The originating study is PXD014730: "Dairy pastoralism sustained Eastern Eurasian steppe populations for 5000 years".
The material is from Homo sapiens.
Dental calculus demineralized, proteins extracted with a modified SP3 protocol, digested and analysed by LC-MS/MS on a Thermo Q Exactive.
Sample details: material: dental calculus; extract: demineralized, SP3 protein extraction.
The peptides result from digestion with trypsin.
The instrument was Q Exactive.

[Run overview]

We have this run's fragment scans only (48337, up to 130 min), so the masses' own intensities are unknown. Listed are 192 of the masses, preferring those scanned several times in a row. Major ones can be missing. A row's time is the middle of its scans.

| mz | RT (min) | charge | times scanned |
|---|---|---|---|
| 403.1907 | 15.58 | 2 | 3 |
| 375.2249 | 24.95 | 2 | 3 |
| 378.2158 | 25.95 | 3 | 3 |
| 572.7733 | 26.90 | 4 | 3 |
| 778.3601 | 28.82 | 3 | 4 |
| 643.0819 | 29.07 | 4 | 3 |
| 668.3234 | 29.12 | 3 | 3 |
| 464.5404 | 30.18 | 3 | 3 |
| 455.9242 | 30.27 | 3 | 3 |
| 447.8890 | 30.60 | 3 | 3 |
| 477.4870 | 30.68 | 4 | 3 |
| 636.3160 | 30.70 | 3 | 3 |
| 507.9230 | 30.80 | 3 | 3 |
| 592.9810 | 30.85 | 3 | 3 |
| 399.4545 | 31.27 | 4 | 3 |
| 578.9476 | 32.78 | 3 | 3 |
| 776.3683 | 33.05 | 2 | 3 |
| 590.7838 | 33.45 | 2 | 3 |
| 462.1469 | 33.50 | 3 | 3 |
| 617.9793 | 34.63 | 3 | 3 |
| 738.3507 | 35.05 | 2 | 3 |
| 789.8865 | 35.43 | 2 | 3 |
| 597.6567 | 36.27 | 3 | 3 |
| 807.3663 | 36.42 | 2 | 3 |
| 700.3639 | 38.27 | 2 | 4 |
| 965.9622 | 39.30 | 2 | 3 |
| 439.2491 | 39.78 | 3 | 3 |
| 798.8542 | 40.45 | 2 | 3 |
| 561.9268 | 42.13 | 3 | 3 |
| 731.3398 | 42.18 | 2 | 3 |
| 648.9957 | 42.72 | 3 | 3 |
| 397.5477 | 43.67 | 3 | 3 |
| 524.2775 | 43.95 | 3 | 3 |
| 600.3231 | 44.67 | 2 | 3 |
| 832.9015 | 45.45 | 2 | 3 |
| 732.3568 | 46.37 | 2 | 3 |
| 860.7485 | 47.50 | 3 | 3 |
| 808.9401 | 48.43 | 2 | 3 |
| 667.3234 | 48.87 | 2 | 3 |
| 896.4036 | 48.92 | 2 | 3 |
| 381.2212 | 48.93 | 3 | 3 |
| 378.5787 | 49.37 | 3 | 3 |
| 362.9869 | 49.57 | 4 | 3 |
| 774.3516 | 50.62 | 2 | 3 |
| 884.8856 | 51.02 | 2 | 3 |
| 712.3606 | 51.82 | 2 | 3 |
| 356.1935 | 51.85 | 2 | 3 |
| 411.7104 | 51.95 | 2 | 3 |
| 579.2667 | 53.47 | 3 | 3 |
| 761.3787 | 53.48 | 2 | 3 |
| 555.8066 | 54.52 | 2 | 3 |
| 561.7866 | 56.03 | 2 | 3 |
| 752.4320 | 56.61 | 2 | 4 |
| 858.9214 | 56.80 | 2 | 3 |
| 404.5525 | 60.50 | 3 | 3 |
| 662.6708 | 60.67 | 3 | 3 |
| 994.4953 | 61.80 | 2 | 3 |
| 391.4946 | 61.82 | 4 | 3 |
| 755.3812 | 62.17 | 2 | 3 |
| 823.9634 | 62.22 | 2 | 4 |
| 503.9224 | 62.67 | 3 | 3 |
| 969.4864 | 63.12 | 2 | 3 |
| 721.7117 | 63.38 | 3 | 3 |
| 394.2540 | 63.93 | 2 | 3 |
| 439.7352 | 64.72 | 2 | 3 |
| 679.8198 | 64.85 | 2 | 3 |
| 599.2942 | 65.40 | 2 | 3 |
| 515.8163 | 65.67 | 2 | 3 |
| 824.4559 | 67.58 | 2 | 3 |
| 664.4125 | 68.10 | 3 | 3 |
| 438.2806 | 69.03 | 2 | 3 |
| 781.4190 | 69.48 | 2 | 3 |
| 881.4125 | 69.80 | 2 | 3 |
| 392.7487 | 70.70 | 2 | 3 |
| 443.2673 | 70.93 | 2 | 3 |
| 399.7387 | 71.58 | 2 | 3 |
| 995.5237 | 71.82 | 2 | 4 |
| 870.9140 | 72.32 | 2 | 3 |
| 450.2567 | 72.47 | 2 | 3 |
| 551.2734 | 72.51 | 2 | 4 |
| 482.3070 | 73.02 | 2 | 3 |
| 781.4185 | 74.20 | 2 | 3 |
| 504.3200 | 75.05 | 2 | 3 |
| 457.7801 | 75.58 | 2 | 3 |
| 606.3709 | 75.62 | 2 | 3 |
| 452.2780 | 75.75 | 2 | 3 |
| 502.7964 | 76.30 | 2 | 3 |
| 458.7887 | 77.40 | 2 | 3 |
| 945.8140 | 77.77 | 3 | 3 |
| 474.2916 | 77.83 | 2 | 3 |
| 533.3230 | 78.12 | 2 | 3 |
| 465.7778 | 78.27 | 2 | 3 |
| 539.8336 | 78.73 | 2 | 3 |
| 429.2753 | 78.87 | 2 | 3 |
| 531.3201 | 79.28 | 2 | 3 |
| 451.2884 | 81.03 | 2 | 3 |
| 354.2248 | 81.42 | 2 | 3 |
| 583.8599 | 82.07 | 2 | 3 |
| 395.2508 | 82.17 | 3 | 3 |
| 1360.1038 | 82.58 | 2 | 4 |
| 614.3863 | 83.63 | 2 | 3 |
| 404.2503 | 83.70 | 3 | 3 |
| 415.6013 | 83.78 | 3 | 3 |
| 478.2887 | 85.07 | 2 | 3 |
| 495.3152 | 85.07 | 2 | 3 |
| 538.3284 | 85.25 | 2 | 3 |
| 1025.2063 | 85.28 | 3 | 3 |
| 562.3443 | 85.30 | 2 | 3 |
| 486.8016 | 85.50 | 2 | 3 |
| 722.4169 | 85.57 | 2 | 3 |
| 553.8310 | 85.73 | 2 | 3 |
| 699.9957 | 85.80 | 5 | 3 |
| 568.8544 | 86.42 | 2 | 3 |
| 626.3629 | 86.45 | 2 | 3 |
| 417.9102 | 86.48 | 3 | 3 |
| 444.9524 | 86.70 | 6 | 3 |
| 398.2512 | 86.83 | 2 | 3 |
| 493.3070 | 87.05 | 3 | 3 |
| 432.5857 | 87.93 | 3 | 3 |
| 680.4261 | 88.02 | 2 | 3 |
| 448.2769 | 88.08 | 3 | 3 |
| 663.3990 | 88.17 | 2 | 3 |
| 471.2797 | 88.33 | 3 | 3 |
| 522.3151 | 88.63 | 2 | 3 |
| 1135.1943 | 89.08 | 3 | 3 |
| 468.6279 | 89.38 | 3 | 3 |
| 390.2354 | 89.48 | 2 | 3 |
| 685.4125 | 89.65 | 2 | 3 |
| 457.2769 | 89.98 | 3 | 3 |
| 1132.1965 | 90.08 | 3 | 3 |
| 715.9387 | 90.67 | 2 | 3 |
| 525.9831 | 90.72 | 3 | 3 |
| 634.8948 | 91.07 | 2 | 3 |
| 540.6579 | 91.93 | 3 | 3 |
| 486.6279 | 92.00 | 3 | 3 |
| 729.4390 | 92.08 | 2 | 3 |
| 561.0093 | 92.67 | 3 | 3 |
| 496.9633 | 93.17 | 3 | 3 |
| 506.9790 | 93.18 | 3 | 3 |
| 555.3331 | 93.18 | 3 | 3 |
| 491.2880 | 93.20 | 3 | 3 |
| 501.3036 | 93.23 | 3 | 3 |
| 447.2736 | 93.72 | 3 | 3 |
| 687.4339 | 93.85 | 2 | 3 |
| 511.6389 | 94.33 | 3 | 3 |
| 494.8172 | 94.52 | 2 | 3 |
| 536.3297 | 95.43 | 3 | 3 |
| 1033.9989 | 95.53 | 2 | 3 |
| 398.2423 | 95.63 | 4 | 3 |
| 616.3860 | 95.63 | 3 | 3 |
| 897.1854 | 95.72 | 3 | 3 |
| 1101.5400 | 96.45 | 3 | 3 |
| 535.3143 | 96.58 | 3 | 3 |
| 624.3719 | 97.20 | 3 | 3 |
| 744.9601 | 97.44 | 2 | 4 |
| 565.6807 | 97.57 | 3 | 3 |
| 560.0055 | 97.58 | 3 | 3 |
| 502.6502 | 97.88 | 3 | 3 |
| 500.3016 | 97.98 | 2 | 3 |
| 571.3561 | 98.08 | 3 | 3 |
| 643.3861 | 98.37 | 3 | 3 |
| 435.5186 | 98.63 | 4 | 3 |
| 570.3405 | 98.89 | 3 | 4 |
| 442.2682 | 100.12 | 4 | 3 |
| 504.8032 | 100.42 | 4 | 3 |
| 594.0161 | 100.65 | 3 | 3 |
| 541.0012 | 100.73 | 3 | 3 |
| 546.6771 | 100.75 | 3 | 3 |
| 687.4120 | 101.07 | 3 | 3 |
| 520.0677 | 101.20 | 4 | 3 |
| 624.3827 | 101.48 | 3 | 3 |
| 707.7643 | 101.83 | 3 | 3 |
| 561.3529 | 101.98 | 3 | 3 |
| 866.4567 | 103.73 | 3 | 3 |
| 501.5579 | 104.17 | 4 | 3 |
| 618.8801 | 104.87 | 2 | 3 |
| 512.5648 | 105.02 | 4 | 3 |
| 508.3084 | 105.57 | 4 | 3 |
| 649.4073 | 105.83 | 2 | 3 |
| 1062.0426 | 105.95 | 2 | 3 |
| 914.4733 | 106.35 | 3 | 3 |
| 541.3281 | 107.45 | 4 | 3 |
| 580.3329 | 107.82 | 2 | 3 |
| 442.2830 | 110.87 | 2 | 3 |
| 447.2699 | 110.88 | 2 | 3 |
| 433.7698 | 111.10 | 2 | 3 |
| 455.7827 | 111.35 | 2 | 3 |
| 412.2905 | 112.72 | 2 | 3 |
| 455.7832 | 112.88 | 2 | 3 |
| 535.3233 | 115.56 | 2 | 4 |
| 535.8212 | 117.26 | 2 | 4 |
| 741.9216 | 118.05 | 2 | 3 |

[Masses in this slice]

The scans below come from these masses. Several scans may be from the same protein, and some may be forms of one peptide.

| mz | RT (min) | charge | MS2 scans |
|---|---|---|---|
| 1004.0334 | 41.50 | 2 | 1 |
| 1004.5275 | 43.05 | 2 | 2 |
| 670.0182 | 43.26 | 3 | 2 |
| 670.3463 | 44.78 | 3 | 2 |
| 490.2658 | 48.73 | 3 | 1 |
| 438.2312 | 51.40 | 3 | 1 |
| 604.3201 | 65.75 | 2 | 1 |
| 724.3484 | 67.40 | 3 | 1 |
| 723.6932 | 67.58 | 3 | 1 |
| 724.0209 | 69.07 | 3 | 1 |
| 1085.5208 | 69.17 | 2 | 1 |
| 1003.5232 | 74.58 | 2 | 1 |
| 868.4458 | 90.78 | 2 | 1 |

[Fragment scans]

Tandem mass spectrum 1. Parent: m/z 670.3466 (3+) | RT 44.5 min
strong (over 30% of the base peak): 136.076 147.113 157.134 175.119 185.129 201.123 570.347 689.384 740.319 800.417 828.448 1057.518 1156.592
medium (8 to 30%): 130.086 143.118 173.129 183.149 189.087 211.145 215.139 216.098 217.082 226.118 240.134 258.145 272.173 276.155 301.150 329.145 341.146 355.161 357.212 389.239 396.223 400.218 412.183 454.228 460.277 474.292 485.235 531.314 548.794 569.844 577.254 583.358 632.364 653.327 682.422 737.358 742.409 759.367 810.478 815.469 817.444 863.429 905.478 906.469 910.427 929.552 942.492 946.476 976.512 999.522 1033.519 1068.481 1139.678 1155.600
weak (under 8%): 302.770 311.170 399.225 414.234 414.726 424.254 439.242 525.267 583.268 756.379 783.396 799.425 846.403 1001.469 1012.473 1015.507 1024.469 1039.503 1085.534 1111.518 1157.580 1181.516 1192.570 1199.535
Suggested sequence: ISQKGLDYASQ(+0.98)QGTAALQ(+0.98)K
Confidence: firm
Runners-up: none in contention
From: Bactericidal permeability-increasing protein (BPI, P17213)
What each peak is: y1-NH3 130.086, imm(Y) 136.076, y1 147.113, a2 173.129, b2 201.123, y2-H2O 258.145, y2 276.155, internal GTAA 301.150, b3-H2O 311.170, internal TAAL 357.212, y3 389.239, y8-H2O^2 400.218, internal KGLD 414.234, y4 460.277, y5 531.314, y6 632.364, y7 689.384, b7 742.409, y8-H2O 799.425, y8-NH3 800.417, y8 817.444, b8 905.478, y9 946.476, b9 976.512, y10-H2O 1015.507, y10 1033.519, b11 1192.570

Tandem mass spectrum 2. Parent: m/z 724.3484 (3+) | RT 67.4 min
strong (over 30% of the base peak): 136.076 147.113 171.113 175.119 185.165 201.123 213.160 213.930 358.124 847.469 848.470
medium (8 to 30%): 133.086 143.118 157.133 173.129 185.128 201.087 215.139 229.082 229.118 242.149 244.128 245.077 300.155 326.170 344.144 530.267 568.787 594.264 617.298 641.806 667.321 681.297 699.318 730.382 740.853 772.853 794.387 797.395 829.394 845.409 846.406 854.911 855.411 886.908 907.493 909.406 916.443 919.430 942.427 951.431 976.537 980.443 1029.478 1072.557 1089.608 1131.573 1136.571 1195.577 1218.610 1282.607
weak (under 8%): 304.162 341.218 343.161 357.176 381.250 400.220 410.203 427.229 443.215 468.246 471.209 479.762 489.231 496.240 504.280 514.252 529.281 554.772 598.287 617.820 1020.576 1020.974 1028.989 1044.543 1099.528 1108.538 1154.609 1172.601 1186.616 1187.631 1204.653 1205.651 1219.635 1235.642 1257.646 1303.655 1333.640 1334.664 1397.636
Suggested sequence: LGVQ(+0.98)DLFN(+0.98)SSKADLSGM(+15.99)SGAR
Confidence: firm
Runners-up: none in contention
From: Leukocyte elastase inhibitor (SERPINB1, P30740)
What each peak is: a2 143.118, b2 171.113, y1 175.119, internal ADL 300.155, internal VQ(+0.98)D 344.144, b5-H2O 496.240, b5 514.252, y6-CH4SO 530.267, y11^2 554.772, y6 594.264, y12^2 598.287, y7-CH4SO 617.298, y13^2 641.806, y14-CH4SO^2 667.321, y7 681.297, y14^2 699.318, y8-CH4SO 730.382, y15-CH4SO^2 740.853, y15^2 772.853, y8 794.387, y16-CH4SO^2 797.395, y16^2 829.394, y9-CH4SO 845.409, y9-CH4SO M+1 846.406, y17-CH4SO^2 854.911, y17-CH4SO^2 M+1 855.411, y17^2 886.908, y9 909.406, y10-CH4SO 916.443, y18-CH4SO^2 919.430, y18-H2O^2 942.427, y18^2 951.431, y10 980.443, y20-NH3^2 1020.974, y20^2 1029.478, y11-CH4SO 1044.543, y11 1108.538, y12-CH4SO 1131.573, y12 1195.577, y13-CH4SO 1218.610, y13 1282.607, y14-CH4SO 1333.640, y14 1397.636

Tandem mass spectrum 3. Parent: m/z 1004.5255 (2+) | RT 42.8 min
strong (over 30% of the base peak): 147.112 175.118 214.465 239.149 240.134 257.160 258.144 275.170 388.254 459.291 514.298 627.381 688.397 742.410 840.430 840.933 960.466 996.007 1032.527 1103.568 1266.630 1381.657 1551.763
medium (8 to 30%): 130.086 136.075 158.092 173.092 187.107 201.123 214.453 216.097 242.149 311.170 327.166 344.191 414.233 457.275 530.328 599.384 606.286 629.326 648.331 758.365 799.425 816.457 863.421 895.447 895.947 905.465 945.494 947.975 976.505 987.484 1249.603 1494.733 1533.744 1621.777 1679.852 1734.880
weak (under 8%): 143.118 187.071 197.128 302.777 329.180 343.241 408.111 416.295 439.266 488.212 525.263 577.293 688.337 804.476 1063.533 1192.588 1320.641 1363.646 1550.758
Relative to scan 1, this peptide measures about 0.98 Da lighter. Shared peaks include that scan's b2, b7, b8, b9, b11 and y1. Moved by the same mass: that scan's y2 to 275.170, y3 to 388.254, y4 to 459.291, y5 to 530.328, y7 to 688.397.
Suggested sequence: ISQKGLDYASQ(+0.98)QGTAALQK
Confidence: firm
Runners-up: none in contention
From: Bactericidal permeability-increasing protein (BPI, P17213)
What each peak is: y1-NH3 130.086, imm(Y) 136.075, y1 147.112, internal TA 173.092, b2 201.123, internal SQ 216.097, internal LQ 242.149, y2-H2O 257.160, y2-NH3 258.144, y2 275.170, b3-H2O 311.170, b3 329.180, internal SQK 344.191, y3 388.254, internal KGLD 414.233, b4-H2O 439.266, b4 457.275, y4 459.291, b5 514.298, y5 530.328, a6 599.384, b6 627.381, y7 688.397, b7 742.410, y8-NH3 799.425, y8 816.457, y16^2 840.430, y16^2 M+1 840.933, y17-H2O^2 895.447, y17-NH3^2 895.947, b8 905.465, y9 945.494, y18^2 947.975, b9 976.505, precursor-NH3^2 996.007, y10 1032.527, b10 1063.533, y11 1103.568, b11 1192.588, y12-NH3 1249.603, y12 1266.630, b12 1320.641, y13-H2O 1363.646, y13 1381.657, y14 1494.733, y15-H2O 1533.744, y15 1551.763, y16 1679.852

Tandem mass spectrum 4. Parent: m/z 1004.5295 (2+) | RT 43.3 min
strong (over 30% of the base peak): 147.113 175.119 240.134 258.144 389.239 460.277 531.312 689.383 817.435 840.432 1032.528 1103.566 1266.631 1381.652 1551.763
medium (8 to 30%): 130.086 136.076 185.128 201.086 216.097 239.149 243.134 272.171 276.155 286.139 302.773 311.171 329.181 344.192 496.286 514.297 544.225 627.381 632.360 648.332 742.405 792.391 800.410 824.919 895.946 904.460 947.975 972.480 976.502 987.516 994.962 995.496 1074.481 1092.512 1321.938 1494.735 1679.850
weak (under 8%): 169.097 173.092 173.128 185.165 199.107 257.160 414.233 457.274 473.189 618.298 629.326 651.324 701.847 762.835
The same precursor as scan 3. A modification may sit on another residue here, which would move the fragments between the two sites. Recurring here: scan 3's y11, y12, y13, y14, y15, y16, y16^2 and y18^2.
Suggested sequence: ISQKGLDYASQQGTAALQ(+0.98)K
Confidence: firm
Runners-up: none in contention
From: Bactericidal permeability-increasing protein (BPI, P17213)
What each peak is: y1-NH3 130.086, imm(Y) 136.076, y1 147.113, internal TA 173.092, a2 173.128, internal AL 185.128, internal SQ 216.097, internal LQ(+0.98) 243.134, internal QK 257.160, y2-H2O 258.144, y2 276.155, internal GLD 286.139, b3-H2O 311.171, b3 329.181, internal SQK 344.192, y3 389.239, internal KGLD 414.233, b4 457.274, y4 460.277, b5-H2O 496.286, b5 514.297, y5 531.312, b6 627.381, y6 632.360, b12-H2O^2 651.324, y7 689.383, b7 742.405, y8-NH3 800.410, y8 817.435, y16^2 840.432, y17-NH3^2 895.946, y17^2 904.460, y18^2 947.975, b9 976.502, y10 1032.528, y11 1103.566, y12 1266.631, y13 1381.652, y14 1494.735, y15 1551.763, y16 1679.850

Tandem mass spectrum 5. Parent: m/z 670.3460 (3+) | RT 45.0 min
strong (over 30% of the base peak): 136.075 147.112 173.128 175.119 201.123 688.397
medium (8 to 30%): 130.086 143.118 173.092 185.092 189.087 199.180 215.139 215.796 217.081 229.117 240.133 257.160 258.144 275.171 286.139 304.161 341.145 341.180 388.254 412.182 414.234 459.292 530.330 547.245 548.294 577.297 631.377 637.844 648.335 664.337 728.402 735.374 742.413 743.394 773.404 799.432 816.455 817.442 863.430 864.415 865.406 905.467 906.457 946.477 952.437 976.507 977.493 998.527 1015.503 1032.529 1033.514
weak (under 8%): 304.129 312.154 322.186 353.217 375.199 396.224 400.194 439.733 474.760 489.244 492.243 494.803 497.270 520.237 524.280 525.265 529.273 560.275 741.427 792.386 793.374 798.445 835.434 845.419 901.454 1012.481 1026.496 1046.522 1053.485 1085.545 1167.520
Relative to scan 4, this peptide measures about 0.97 Da heavier. Recurring here: that scan's y1 and y10. Shifted by that mass: that scan's b7 to 743.394, b9 to 977.493.
Suggested sequence: ISQ(+0.98)KGLDYASQ(+0.98)QGTAALQK
Confidence: fair
Runners-up: ISQKGLDYASQ(+0.98)Q(+0.98)GTAALQK [speculative]; ISQ(+0.98)KGLDYASQQ(+0.98)GTAALQK [speculative]
Positional isomers that this scan does not fully resolve.
From: Bactericidal permeability-increasing protein (BPI, P17213)
What each peak is, assuming the first: y1-NH3 130.086, imm(Y) 136.075, y1 147.112, internal TA 173.092, a2 173.128, internal SQ(+0.98)-CO 189.087, b2 201.123, internal SQ(+0.98) 217.081, internal LD 229.117, y2-H2O 257.160, b5^2 258.144, y2 275.171, internal GLD 286.139, b3-H2O 312.154, y3 388.254, internal KGLD 414.234, y4 459.292, b9^2 489.244, b5-H2O 497.270, y5 530.330, y6 631.377, precursor-H2O^3 664.337, y7 688.397, b7 743.394, y8-H2O 798.445, y8-NH3 799.432, y8 816.455, b8 906.457, b9 977.493, y10-NH3 1015.503, y10 1032.529, b10-H2O 1046.522

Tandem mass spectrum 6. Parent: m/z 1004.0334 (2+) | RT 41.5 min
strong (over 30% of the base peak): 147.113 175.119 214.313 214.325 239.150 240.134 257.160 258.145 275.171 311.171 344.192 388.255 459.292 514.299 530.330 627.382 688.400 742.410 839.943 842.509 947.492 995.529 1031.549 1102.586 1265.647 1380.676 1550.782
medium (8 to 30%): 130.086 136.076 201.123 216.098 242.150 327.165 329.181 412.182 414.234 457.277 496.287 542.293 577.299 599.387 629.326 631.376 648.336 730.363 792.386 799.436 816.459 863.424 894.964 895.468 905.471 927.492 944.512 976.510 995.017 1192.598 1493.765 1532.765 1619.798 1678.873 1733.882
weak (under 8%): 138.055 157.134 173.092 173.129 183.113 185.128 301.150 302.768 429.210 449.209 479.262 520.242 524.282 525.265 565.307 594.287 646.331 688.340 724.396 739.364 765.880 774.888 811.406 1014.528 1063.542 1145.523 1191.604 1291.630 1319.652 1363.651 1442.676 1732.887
Compared with scan 3, this peptide measures about 0.98 Da lighter. Shared peaks include that scan's b10, y1, y2, y3, y4, y5, y7 and y8. Shifted by that mass: that scan's b11 to 1191.604, b12 to 1319.652, y9 to 944.512, y10 to 1031.549, y11 to 1102.586.
Suggested sequence: ISQKGLDYASQQGTAALQK
Confidence: firm
Runners-up: none in contention
From: Bactericidal permeability-increasing protein (BPI, P17213)
What each peak is: y1-NH3 130.086, imm(Y) 136.076, y1 147.113, internal AL-CO 157.134, internal TA 173.092, a2 173.129, b2-H2O 183.113, internal AL 185.128, b2 201.123, internal SQ 216.098, internal LQ 242.150, y2-H2O 257.160, y2-NH3 258.145, y2 275.171, internal GTAA 301.150, b3-H2O 311.171, b3 329.181, internal SQK 344.192, y3 388.255, internal KGLD 414.234, b4 457.277, y4 459.292, b5-H2O 496.287, b5 514.299, y5 530.330, a6 599.387, b6 627.382, y6 631.376, y7 688.400, b7-H2O 724.396, b14-H2O^2 730.363, b14^2 739.364, b7 742.410, b15-H2O^2 765.880, b15^2 774.888, y8-NH3 799.436, y8 816.459, y16^2 839.943, y17-H2O^2 894.964, y17-H2O^2 M+1 895.468, b8 905.471, y9-NH3 927.492, y9 944.512, y18^2 947.492, b9 976.510, precursor-H2O^2 995.017, y10-NH3 1014.528, y10 1031.549, b10 1063.542, y11 1102.586, b11 1191.604, y12 1265.647, b12 1319.652, y13-NH3 1363.651, y13 1380.676, y14 1493.765, y15-H2O 1532.765, y15 1550.782, b16 1619.798, y16 1678.873, b17 1732.887, b17 M+1 1733.882

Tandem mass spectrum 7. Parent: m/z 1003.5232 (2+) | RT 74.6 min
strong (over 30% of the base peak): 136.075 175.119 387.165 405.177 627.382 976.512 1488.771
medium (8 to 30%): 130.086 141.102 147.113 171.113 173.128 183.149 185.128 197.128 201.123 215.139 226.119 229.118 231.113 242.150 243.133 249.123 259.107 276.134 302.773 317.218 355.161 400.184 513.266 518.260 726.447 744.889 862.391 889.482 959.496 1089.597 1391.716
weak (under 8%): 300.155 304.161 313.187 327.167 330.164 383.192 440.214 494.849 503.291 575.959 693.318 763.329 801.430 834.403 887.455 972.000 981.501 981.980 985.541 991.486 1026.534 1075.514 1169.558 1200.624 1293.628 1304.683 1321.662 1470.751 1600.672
Suggested sequence: EFQLPSSQISM(+31.99)VPNVGLK
Confidence: good
Runners-up: none in contention
From: Bactericidal permeability-increasing protein (BPI, P17213)
What each peak is: y1-NH3 130.086, y1 147.113, internal GL 171.113, internal IS-CO 173.128, internal VP 197.128, internal IS 201.123, internal QL 242.150, a2 249.123, b2-H2O 259.107, internal FQ 276.134, y3 317.218, b3-H2O 387.165, internal PSSQ 400.184, b3 405.177, internal PSSQI 513.266, b4 518.260, y6 627.382, y7 726.447, y14^2 744.889, y15^2 801.430, y8 889.482, y9 976.512, y10 1089.597, y11-NH3 1200.624, y12 1304.683, y13 1391.716, y14-H2O 1470.751, y14 1488.771

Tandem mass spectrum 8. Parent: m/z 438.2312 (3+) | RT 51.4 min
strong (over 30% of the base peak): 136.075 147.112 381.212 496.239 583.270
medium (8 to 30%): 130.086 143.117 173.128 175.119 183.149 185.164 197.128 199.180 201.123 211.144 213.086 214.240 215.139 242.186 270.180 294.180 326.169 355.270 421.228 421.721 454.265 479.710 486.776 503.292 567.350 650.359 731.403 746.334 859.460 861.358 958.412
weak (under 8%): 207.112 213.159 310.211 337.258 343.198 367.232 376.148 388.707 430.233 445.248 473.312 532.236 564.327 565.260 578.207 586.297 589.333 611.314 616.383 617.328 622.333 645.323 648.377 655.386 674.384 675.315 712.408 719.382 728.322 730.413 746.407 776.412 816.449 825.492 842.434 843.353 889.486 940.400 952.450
Suggested sequence: IKIPDYSDSFK
Confidence: firm
Runners-up: none in contention
From: Bactericidal permeability-increasing protein (BPI, P17213)
What each peak is: y1-NH3 130.086, imm(Y) 136.075, y1 147.112, internal IP-CO 183.149, internal IP 211.144, internal PD 213.086, b2 242.186, y2 294.180, internal IPD 326.169, b3-H2O 337.258, b3 355.270, internal PDY 376.148, y3 381.212, internal KIPD 454.265, y8^2 479.710, y4 496.239, y5-H2O 565.260, b5 567.350, internal PDYSD 578.207, y5 583.270, y6-H2O 728.322, b6 730.413, y6 746.334, y7-H2O 843.353, y7 861.358, y8-H2O 940.400, y8 958.412

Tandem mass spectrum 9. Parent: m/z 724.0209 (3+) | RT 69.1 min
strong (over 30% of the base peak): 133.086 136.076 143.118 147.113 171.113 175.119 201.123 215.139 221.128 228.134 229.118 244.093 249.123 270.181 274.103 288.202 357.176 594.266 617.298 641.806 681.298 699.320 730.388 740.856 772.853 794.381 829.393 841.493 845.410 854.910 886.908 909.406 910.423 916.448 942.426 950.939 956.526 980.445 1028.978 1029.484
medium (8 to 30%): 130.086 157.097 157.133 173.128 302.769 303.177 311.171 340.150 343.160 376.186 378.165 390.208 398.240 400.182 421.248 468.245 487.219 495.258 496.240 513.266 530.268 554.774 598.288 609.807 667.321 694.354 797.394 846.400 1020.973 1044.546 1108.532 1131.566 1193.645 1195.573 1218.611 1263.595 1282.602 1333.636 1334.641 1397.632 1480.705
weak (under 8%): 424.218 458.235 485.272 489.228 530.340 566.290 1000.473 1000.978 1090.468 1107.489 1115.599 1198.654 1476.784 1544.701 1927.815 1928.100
Compared with scan 2, the neutral mass is about 0.98 Da lighter. Shared peaks include that scan's y12^2, y13, y13^2, y14, y14^2, y15^2, y16^2 and y17^2. Moved by the same mass, divided by the ion's charge: scan 2's b5 to 513.266, y18^2 to 950.939, y20^2 to 1028.978.
Suggested sequence: LGVQDLFN(+0.98)SSKADLSGM(+15.99)SGAR
Confidence: firm
Runners-up: none in contention
From: Leukocyte elastase inhibitor (SERPINB1, P30740)
What each peak is: a2 143.118, internal GV 157.097, b2 171.113, internal LS-CO 173.128, y1 175.119, internal LS 201.123, internal VQ 228.134, internal DL 229.118, internal QD 244.093, b3 270.181, y3 303.177, internal VQD 343.160, internal QDL 357.176, internal DLF 376.186, y4 390.208, b4 398.240, internal GVQD 400.182, a5 485.272, b5-H2O 495.258, b5-NH3 496.240, b5 513.266, y6-CH4SO 530.268, y11^2 554.774, y12-CH4SO^2 566.290, y6 594.266, y12^2 598.288, y13-CH4SO^2 609.807, y7-CH4SO 617.298, y13^2 641.806, y19^3 667.321, y7 681.298, y14^2 699.320, y8-CH4SO 730.388, y15-CH4SO^2 740.856, y15^2 772.853, y8 794.381, y16-CH4SO^2 797.394, y16^2 829.393, y9-CH4SO 845.410, y17-CH4SO^2 854.910, y17^2 886.908, y9 909.406, y10-CH4SO 916.448, y18-NH3^2 942.426, y18^2 950.939, y10 980.445, y19^2 1000.473, y19^2 M+1 1000.978, y20^2 1028.978, y20^2 M+1 1029.484, y11-CH4SO 1044.546, y11 1108.532, y12-CH4SO 1131.566, y12 1195.573, y13-CH4SO 1218.611, y13 1282.602, y14-CH4SO 1333.636, y14-CH4SO M+1 1334.641, y14 1397.632, y15-CH4SO 1480.705, y15 1544.701

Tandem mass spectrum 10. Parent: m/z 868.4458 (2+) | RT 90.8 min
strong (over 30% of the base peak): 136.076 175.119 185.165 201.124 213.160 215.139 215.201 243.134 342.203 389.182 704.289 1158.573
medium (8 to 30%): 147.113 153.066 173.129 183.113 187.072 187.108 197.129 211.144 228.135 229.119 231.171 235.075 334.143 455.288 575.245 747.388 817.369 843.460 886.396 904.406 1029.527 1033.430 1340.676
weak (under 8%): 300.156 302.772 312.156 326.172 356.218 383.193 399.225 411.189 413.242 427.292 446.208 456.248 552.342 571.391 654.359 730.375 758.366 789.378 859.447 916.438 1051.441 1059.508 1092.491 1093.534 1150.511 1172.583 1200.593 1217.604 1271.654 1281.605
Suggested sequence: VLELPYQGEELSM(+15.99)VI
Confidence: firm
Runners-up: none in contention
From: Leukocyte elastase inhibitor (SERPINB1, P30740)
What each peak is: imm(Y) 136.076, a2 185.165, b2 213.160, y2 231.171, internal SM(+15.99)V 334.143, b3 342.203, internal LEL 356.218, internal PYQ 389.182, a4 427.292, internal PYQG 446.208, b4 455.288, b5 552.342, internal PYQGE 575.245, internal PYQGEE 704.289, b7 843.460, precursor-H2O^2 859.447, b9 1029.527, b10 1158.573, y11-CH4SO 1217.604, b11 1271.654, y11 1281.605, b12-H2O 1340.676

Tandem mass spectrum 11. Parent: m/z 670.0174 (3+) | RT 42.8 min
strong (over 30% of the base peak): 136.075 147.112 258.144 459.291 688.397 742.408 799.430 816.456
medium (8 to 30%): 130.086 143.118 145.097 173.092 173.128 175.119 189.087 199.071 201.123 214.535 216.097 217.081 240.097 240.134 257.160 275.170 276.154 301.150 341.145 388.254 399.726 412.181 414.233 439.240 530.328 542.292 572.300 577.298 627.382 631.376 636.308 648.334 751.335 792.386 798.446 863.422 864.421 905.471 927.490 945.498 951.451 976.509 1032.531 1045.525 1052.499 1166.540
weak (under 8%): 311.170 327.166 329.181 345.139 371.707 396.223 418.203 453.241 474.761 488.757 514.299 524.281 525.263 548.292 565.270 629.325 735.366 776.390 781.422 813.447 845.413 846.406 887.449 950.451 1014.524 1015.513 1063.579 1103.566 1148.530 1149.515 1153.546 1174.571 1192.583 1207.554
The same neutral mass as scan 3, at another charge and at about the same time. Recurring here: scan 3's y3, y4, y5, y7, y8, y9, y10 and y11.
Suggested sequence: ISQKGLDYASQ(+0.98)QGTAALQK
Confidence: firm
Runners-up: none in contention
From: Bactericidal permeability-increasing protein (BPI, P17213)
What each peak is: y1-NH3 130.086, imm(Y) 136.075, internal TA-CO 145.097, y1 147.112, internal TA 173.092, a2 173.128, internal SQ(+0.98)-CO 189.087, internal SQ(+0.98)-H2O 199.071, b2 201.123, internal SQ 216.097, internal SQ(+0.98) 217.081, y2-H2O 257.160, y2-NH3 258.144, y2 275.170, internal GTAA 301.150, b3-H2O 311.170, b3 329.181, internal SQ(+0.98)Q 345.139, b7^2 371.707, y3 388.254, y8-H2O^2 399.726, internal KGLD 414.233, b8^2 453.241, y4 459.291, b9^2 488.757, b5 514.299, y5 530.328, b6 627.382, y6 631.376, y7 688.397, b7 742.408, y15^2 776.390, y8-H2O 798.446, y8-NH3 799.430, y8 816.456, b8 905.471, y9-H2O 927.490, y9 945.498, b9 976.509, y10-H2O 1014.524, y10 1032.531, b10-H2O 1045.525, y11 1103.566, b11-H2O 1174.571, b11 1192.583

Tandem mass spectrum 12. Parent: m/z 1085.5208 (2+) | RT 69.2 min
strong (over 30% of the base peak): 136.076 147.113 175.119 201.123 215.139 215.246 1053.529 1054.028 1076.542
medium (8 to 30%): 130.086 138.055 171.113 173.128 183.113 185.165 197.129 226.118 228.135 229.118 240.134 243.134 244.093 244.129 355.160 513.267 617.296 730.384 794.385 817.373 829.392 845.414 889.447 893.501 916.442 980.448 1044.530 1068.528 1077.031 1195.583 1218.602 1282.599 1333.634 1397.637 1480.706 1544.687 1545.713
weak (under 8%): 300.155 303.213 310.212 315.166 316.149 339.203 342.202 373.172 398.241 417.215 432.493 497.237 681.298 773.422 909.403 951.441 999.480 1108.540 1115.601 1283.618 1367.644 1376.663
Same neutral mass as scan 9, in a different charge state and at about the same time. Recurring here: scan 9's y9, y10, y11, y12, y13, y14, y15 and y16^2.
Suggested sequence: LGVQDLFN(+0.98)SSKADLSGM(+15.99)SGAR
Confidence: firm
Runners-up: none in contention
From: Leukocyte elastase inhibitor (SERPINB1, P30740)
What each peak is: b2 171.113, y1 175.119, internal ADL 300.155, internal KAD 315.166, internal DLS 316.149, internal DLSG 373.172, b4 398.241, b5 513.267, y7-CH4SO 617.296, y7 681.298, y8-CH4SO 730.384, b7 773.422, y8 794.385, y16^2 829.392, y9-CH4SO 845.414, y9 909.403, y10-CH4SO 916.442, y10 980.448, precursor-CH4SO^2 1053.529, precursor-CH4SO^2 M+1 1054.028, precursor-NH3^2 1077.031, y11 1108.540, y12 1195.583, y13-CH4SO 1218.602, y13 1282.599, y14-CH4SO 1333.634, b13 1376.663, y14 1397.637, y15-CH4SO 1480.706, y15 1544.687

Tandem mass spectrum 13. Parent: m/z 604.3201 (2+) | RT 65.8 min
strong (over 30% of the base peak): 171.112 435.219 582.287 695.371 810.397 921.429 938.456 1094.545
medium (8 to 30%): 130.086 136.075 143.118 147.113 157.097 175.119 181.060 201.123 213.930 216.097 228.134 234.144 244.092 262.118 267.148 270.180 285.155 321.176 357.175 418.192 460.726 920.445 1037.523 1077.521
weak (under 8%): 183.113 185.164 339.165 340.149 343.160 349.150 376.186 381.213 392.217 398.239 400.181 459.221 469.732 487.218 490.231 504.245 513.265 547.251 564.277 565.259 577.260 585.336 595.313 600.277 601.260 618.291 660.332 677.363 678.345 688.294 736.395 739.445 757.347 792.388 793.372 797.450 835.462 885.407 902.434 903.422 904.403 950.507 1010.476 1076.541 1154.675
Against scan 12, this peptide measures about 962.40 Da lighter. Shared peaks include scan 12's b2, b4 and b5. Moved by the same mass: scan 12's y15 to 582.287 (y5 here).
Suggested sequence: LGVQDLFNSSK
Confidence: firm
Runners-up: none in contention
From: Leukocyte elastase inhibitor (SERPINB1, P30740)
What each peak is: y1-NH3 130.086, a2 143.118, y1 147.113, internal GV 157.097, b2 171.112, internal QD-CO 216.097, internal VQ 228.134, y2 234.144, internal QD 244.092, internal FN 262.118, b3 270.180, internal GVQ 285.155, y3 321.176, internal VQD 343.160, internal FNS 349.150, internal QDL 357.175, internal DLF 376.186, b4-NH3 381.213, b4 398.239, internal GVQD 400.181, y4-NH3 418.192, y4 435.219, y8-H2O^2 460.726, y8^2 469.732, internal DLFN 490.231, internal QDLF 504.245, b5 513.265, y5-H2O 564.277, y5-NH3 565.259, y5 582.287, precursor-H2O^2 595.313, y6-H2O 677.363, y6-NH3 678.345, y6 695.371, y7-H2O 792.388, y7-NH3 793.372, y7 810.397, y8-H2O 920.445, y8-NH3 921.429, y8 938.456, y9 1037.523, y10-H2O 1076.541, y10-NH3 1077.521, y10 1094.545

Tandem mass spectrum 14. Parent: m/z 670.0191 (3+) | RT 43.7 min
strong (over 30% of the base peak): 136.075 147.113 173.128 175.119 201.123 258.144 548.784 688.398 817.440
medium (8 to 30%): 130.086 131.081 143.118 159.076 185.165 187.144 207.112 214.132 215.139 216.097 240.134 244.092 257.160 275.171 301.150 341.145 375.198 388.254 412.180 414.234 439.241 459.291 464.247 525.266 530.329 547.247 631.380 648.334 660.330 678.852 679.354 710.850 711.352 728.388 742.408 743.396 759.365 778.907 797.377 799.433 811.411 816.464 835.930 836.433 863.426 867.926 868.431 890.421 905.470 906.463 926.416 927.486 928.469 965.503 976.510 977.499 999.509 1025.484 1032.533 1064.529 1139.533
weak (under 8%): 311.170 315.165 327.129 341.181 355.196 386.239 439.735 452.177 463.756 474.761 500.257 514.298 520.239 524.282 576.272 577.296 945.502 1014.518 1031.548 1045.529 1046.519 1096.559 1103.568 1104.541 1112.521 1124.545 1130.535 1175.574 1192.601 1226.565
Same neutral mass as scan 3, at another charge. A modification may sit on another residue here, which would move the fragments between the two sites. Shared peaks include that scan's y2, y3, y4, y5, y7, y9, y10 and y11.
Suggested sequence: ISQKGLDYASQQ(+0.98)GTAALQK
Confidence: good
Runners-up: ISQKGLDYASQ(+0.98)QGTAALQK [speculative]
Positional isomers that this scan does not fully resolve.
From: Bactericidal permeability-increasing protein (BPI, P17213)
What each peak is, assuming the first: y1-NH3 130.086, internal AS-CO 131.081, imm(Y) 136.075, y1 147.113, internal AS 159.076, a2 173.128, b2 201.123, internal SQ 216.097, y2-H2O 257.160, y2-NH3 258.144, y2 275.171, internal GTAA 301.150, b3-H2O 311.170, y3 388.254, internal KGLD 414.234, y4 459.291, y9-H2O^2 464.247, b5 514.298, y5 530.329, y6 631.380, y7 688.398, b7 742.408, y8-H2O 799.433, y8 817.440, b8 905.470, y9-H2O 927.486, y9-NH3 928.469, y9 945.502, b9 976.510, y10-H2O 1014.518, y10 1032.533, b10-H2O 1045.529, b10-NH3 1046.519, y11 1103.568

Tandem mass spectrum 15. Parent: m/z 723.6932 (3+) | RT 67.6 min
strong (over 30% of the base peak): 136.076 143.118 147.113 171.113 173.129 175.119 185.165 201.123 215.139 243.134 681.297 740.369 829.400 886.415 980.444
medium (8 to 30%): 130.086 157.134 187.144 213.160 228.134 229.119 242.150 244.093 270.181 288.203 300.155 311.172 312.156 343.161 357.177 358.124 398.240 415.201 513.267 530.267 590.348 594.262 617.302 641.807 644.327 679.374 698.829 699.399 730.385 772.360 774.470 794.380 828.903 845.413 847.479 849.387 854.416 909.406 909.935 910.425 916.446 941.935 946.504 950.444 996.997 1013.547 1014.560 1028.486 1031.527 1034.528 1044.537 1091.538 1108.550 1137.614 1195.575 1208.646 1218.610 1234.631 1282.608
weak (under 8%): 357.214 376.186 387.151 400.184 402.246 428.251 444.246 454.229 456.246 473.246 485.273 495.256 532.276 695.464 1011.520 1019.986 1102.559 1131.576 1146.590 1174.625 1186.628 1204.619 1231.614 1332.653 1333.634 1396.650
Relative to scan 12, the neutral mass is about 0.97 Da lighter. Recurring here: that scan's y1, y7, y8, y9, y10, y11, y12 and y13. Moved by the same mass, divided by the ion's charge: that scan's y14 to 1396.650, y16^2 to 828.903.
Suggested sequence: LGVQDLFNSSKADLSGM(+15.99)SGAR
Confidence: firm
Runners-up: none in contention
From: Leukocyte elastase inhibitor (SERPINB1, P30740)
What each peak is: a2 143.118, b2 171.113, y1 175.119, b3 270.181, internal ADL 300.155, internal VQD 343.161, internal QDL 357.177, internal DLF 376.186, b4 398.240, internal GVQD 400.184, internal KADL 428.251, internal VQDL 456.246, y5-CH4SO 473.246, a5 485.273, b5-H2O 495.256, b5 513.267, y6-CH4SO 530.267, y6 594.262, y7-CH4SO 617.302, y13^2 641.807, y7 681.297, y14^2 698.829, y8-CH4SO 730.385, y15^2 772.360, y8 794.380, y16^2 828.903, y16^2 M+1 829.400, y9-CH4SO 845.413, y17-CH4SO^2 854.416, y17^2 886.415, y9 909.406, y10-CH4SO 916.446, y18-NH3^2 941.935, y18^2 950.444, y10 980.444, y20-NH3^2 1019.986, y20^2 1028.486, y11-CH4SO 1044.537, y11 1108.550, y12-CH4SO 1131.576, y12 1195.575, y13-CH4SO 1218.610, y13 1282.608, y14-CH4SO 1332.653, y14 1396.650

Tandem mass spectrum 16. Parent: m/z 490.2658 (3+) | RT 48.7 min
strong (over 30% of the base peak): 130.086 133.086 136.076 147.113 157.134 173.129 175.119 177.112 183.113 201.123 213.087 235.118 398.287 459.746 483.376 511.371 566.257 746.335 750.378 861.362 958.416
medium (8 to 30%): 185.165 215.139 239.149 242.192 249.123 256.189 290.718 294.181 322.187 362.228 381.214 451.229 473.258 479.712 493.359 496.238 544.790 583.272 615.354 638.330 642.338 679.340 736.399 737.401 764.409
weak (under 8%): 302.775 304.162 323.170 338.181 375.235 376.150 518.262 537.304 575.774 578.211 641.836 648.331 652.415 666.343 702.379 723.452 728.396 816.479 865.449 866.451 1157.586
Relative to scan 8, this peptide measures about 156.10 Da heavier. Recurring here: that scan's y2, y3, y4, y5, y6, y7, y8 and y8^2. Moved by the same mass: scan 8's b2 to 398.287 (b3 here), b3 to 511.371 (b4 here), b5 to 723.452 (b6 here).
Suggested sequence: RIKIPDYSDSFK
Confidence: firm
Runners-up: none in contention
From: Bactericidal permeability-increasing protein (BPI, P17213)
What each peak is: y1-NH3 130.086, imm(Y) 136.076, y1 147.113, b4^2 256.189, y2 294.181, b6^2 362.228, internal PDY 376.150, y3 381.214, b3 398.287, y8^2 479.712, a4 483.376, b4-H2O 493.359, y4 496.238, b4 511.371, b9^2 544.790, internal PDYSD 578.211, y5 583.272, y11-NH3^2 648.331, b6 723.452, y6 746.335, y7 861.362, y8 958.416, b10-H2O 1157.586

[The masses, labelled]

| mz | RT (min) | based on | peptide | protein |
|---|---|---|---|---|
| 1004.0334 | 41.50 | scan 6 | ISQKGLDYASQQGTAALQK | BPI |
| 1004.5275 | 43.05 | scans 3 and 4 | ISQKGLDYASQQGTAALQ(+0.98)K | BPI |
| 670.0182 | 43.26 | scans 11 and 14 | ISQKGLDYASQ(+0.98)QGTAALQK | BPI |
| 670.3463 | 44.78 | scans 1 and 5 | ISQKGLDYASQ(+0.98)QGTAALQ(+0.98)K | BPI |
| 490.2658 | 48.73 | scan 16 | RIKIPDYSDSFK | BPI |
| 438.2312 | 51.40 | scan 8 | IKIPDYSDSFK | BPI |
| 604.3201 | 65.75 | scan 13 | LGVQDLFNSSK | SERPINB1 |
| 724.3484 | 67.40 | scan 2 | LGVQ(+0.98)DLFN(+0.98)SSKADLSGM(+15.99)SGAR | SERPINB1 |
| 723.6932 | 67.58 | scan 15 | LGVQDLFNSSKADLSGM(+15.99)SGAR | SERPINB1 |
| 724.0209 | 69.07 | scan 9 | LGVQDLFN(+0.98)SSKADLSGM(+15.99)SGAR | SERPINB1 |
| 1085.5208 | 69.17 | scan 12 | LGVQDLFN(+0.98)SSKADLSGM(+15.99)SGAR | SERPINB1 |
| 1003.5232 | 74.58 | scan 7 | EFQLPSSQISM(+31.99)VPNVGLK | BPI |
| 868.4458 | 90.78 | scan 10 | VLELPYQGEELSM(+15.99)VI | SERPINB1 |

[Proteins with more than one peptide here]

- Scans 1, 3, 4, 5, 6, 7, 8, 11, 14 and 16: 4 peptides of Bactericidal permeability-increasing protein (BPI, P17213). These scans cover residues 40-58, 62-73 and 91-108 of its 487 residues.
- Scans 2, 9, 10, 12, 13 and 15: 3 peptides of Leukocyte elastase inhibitor (SERPINB1, P30740). These scans cover residues 216-230 and 291-311 of its 379 residues.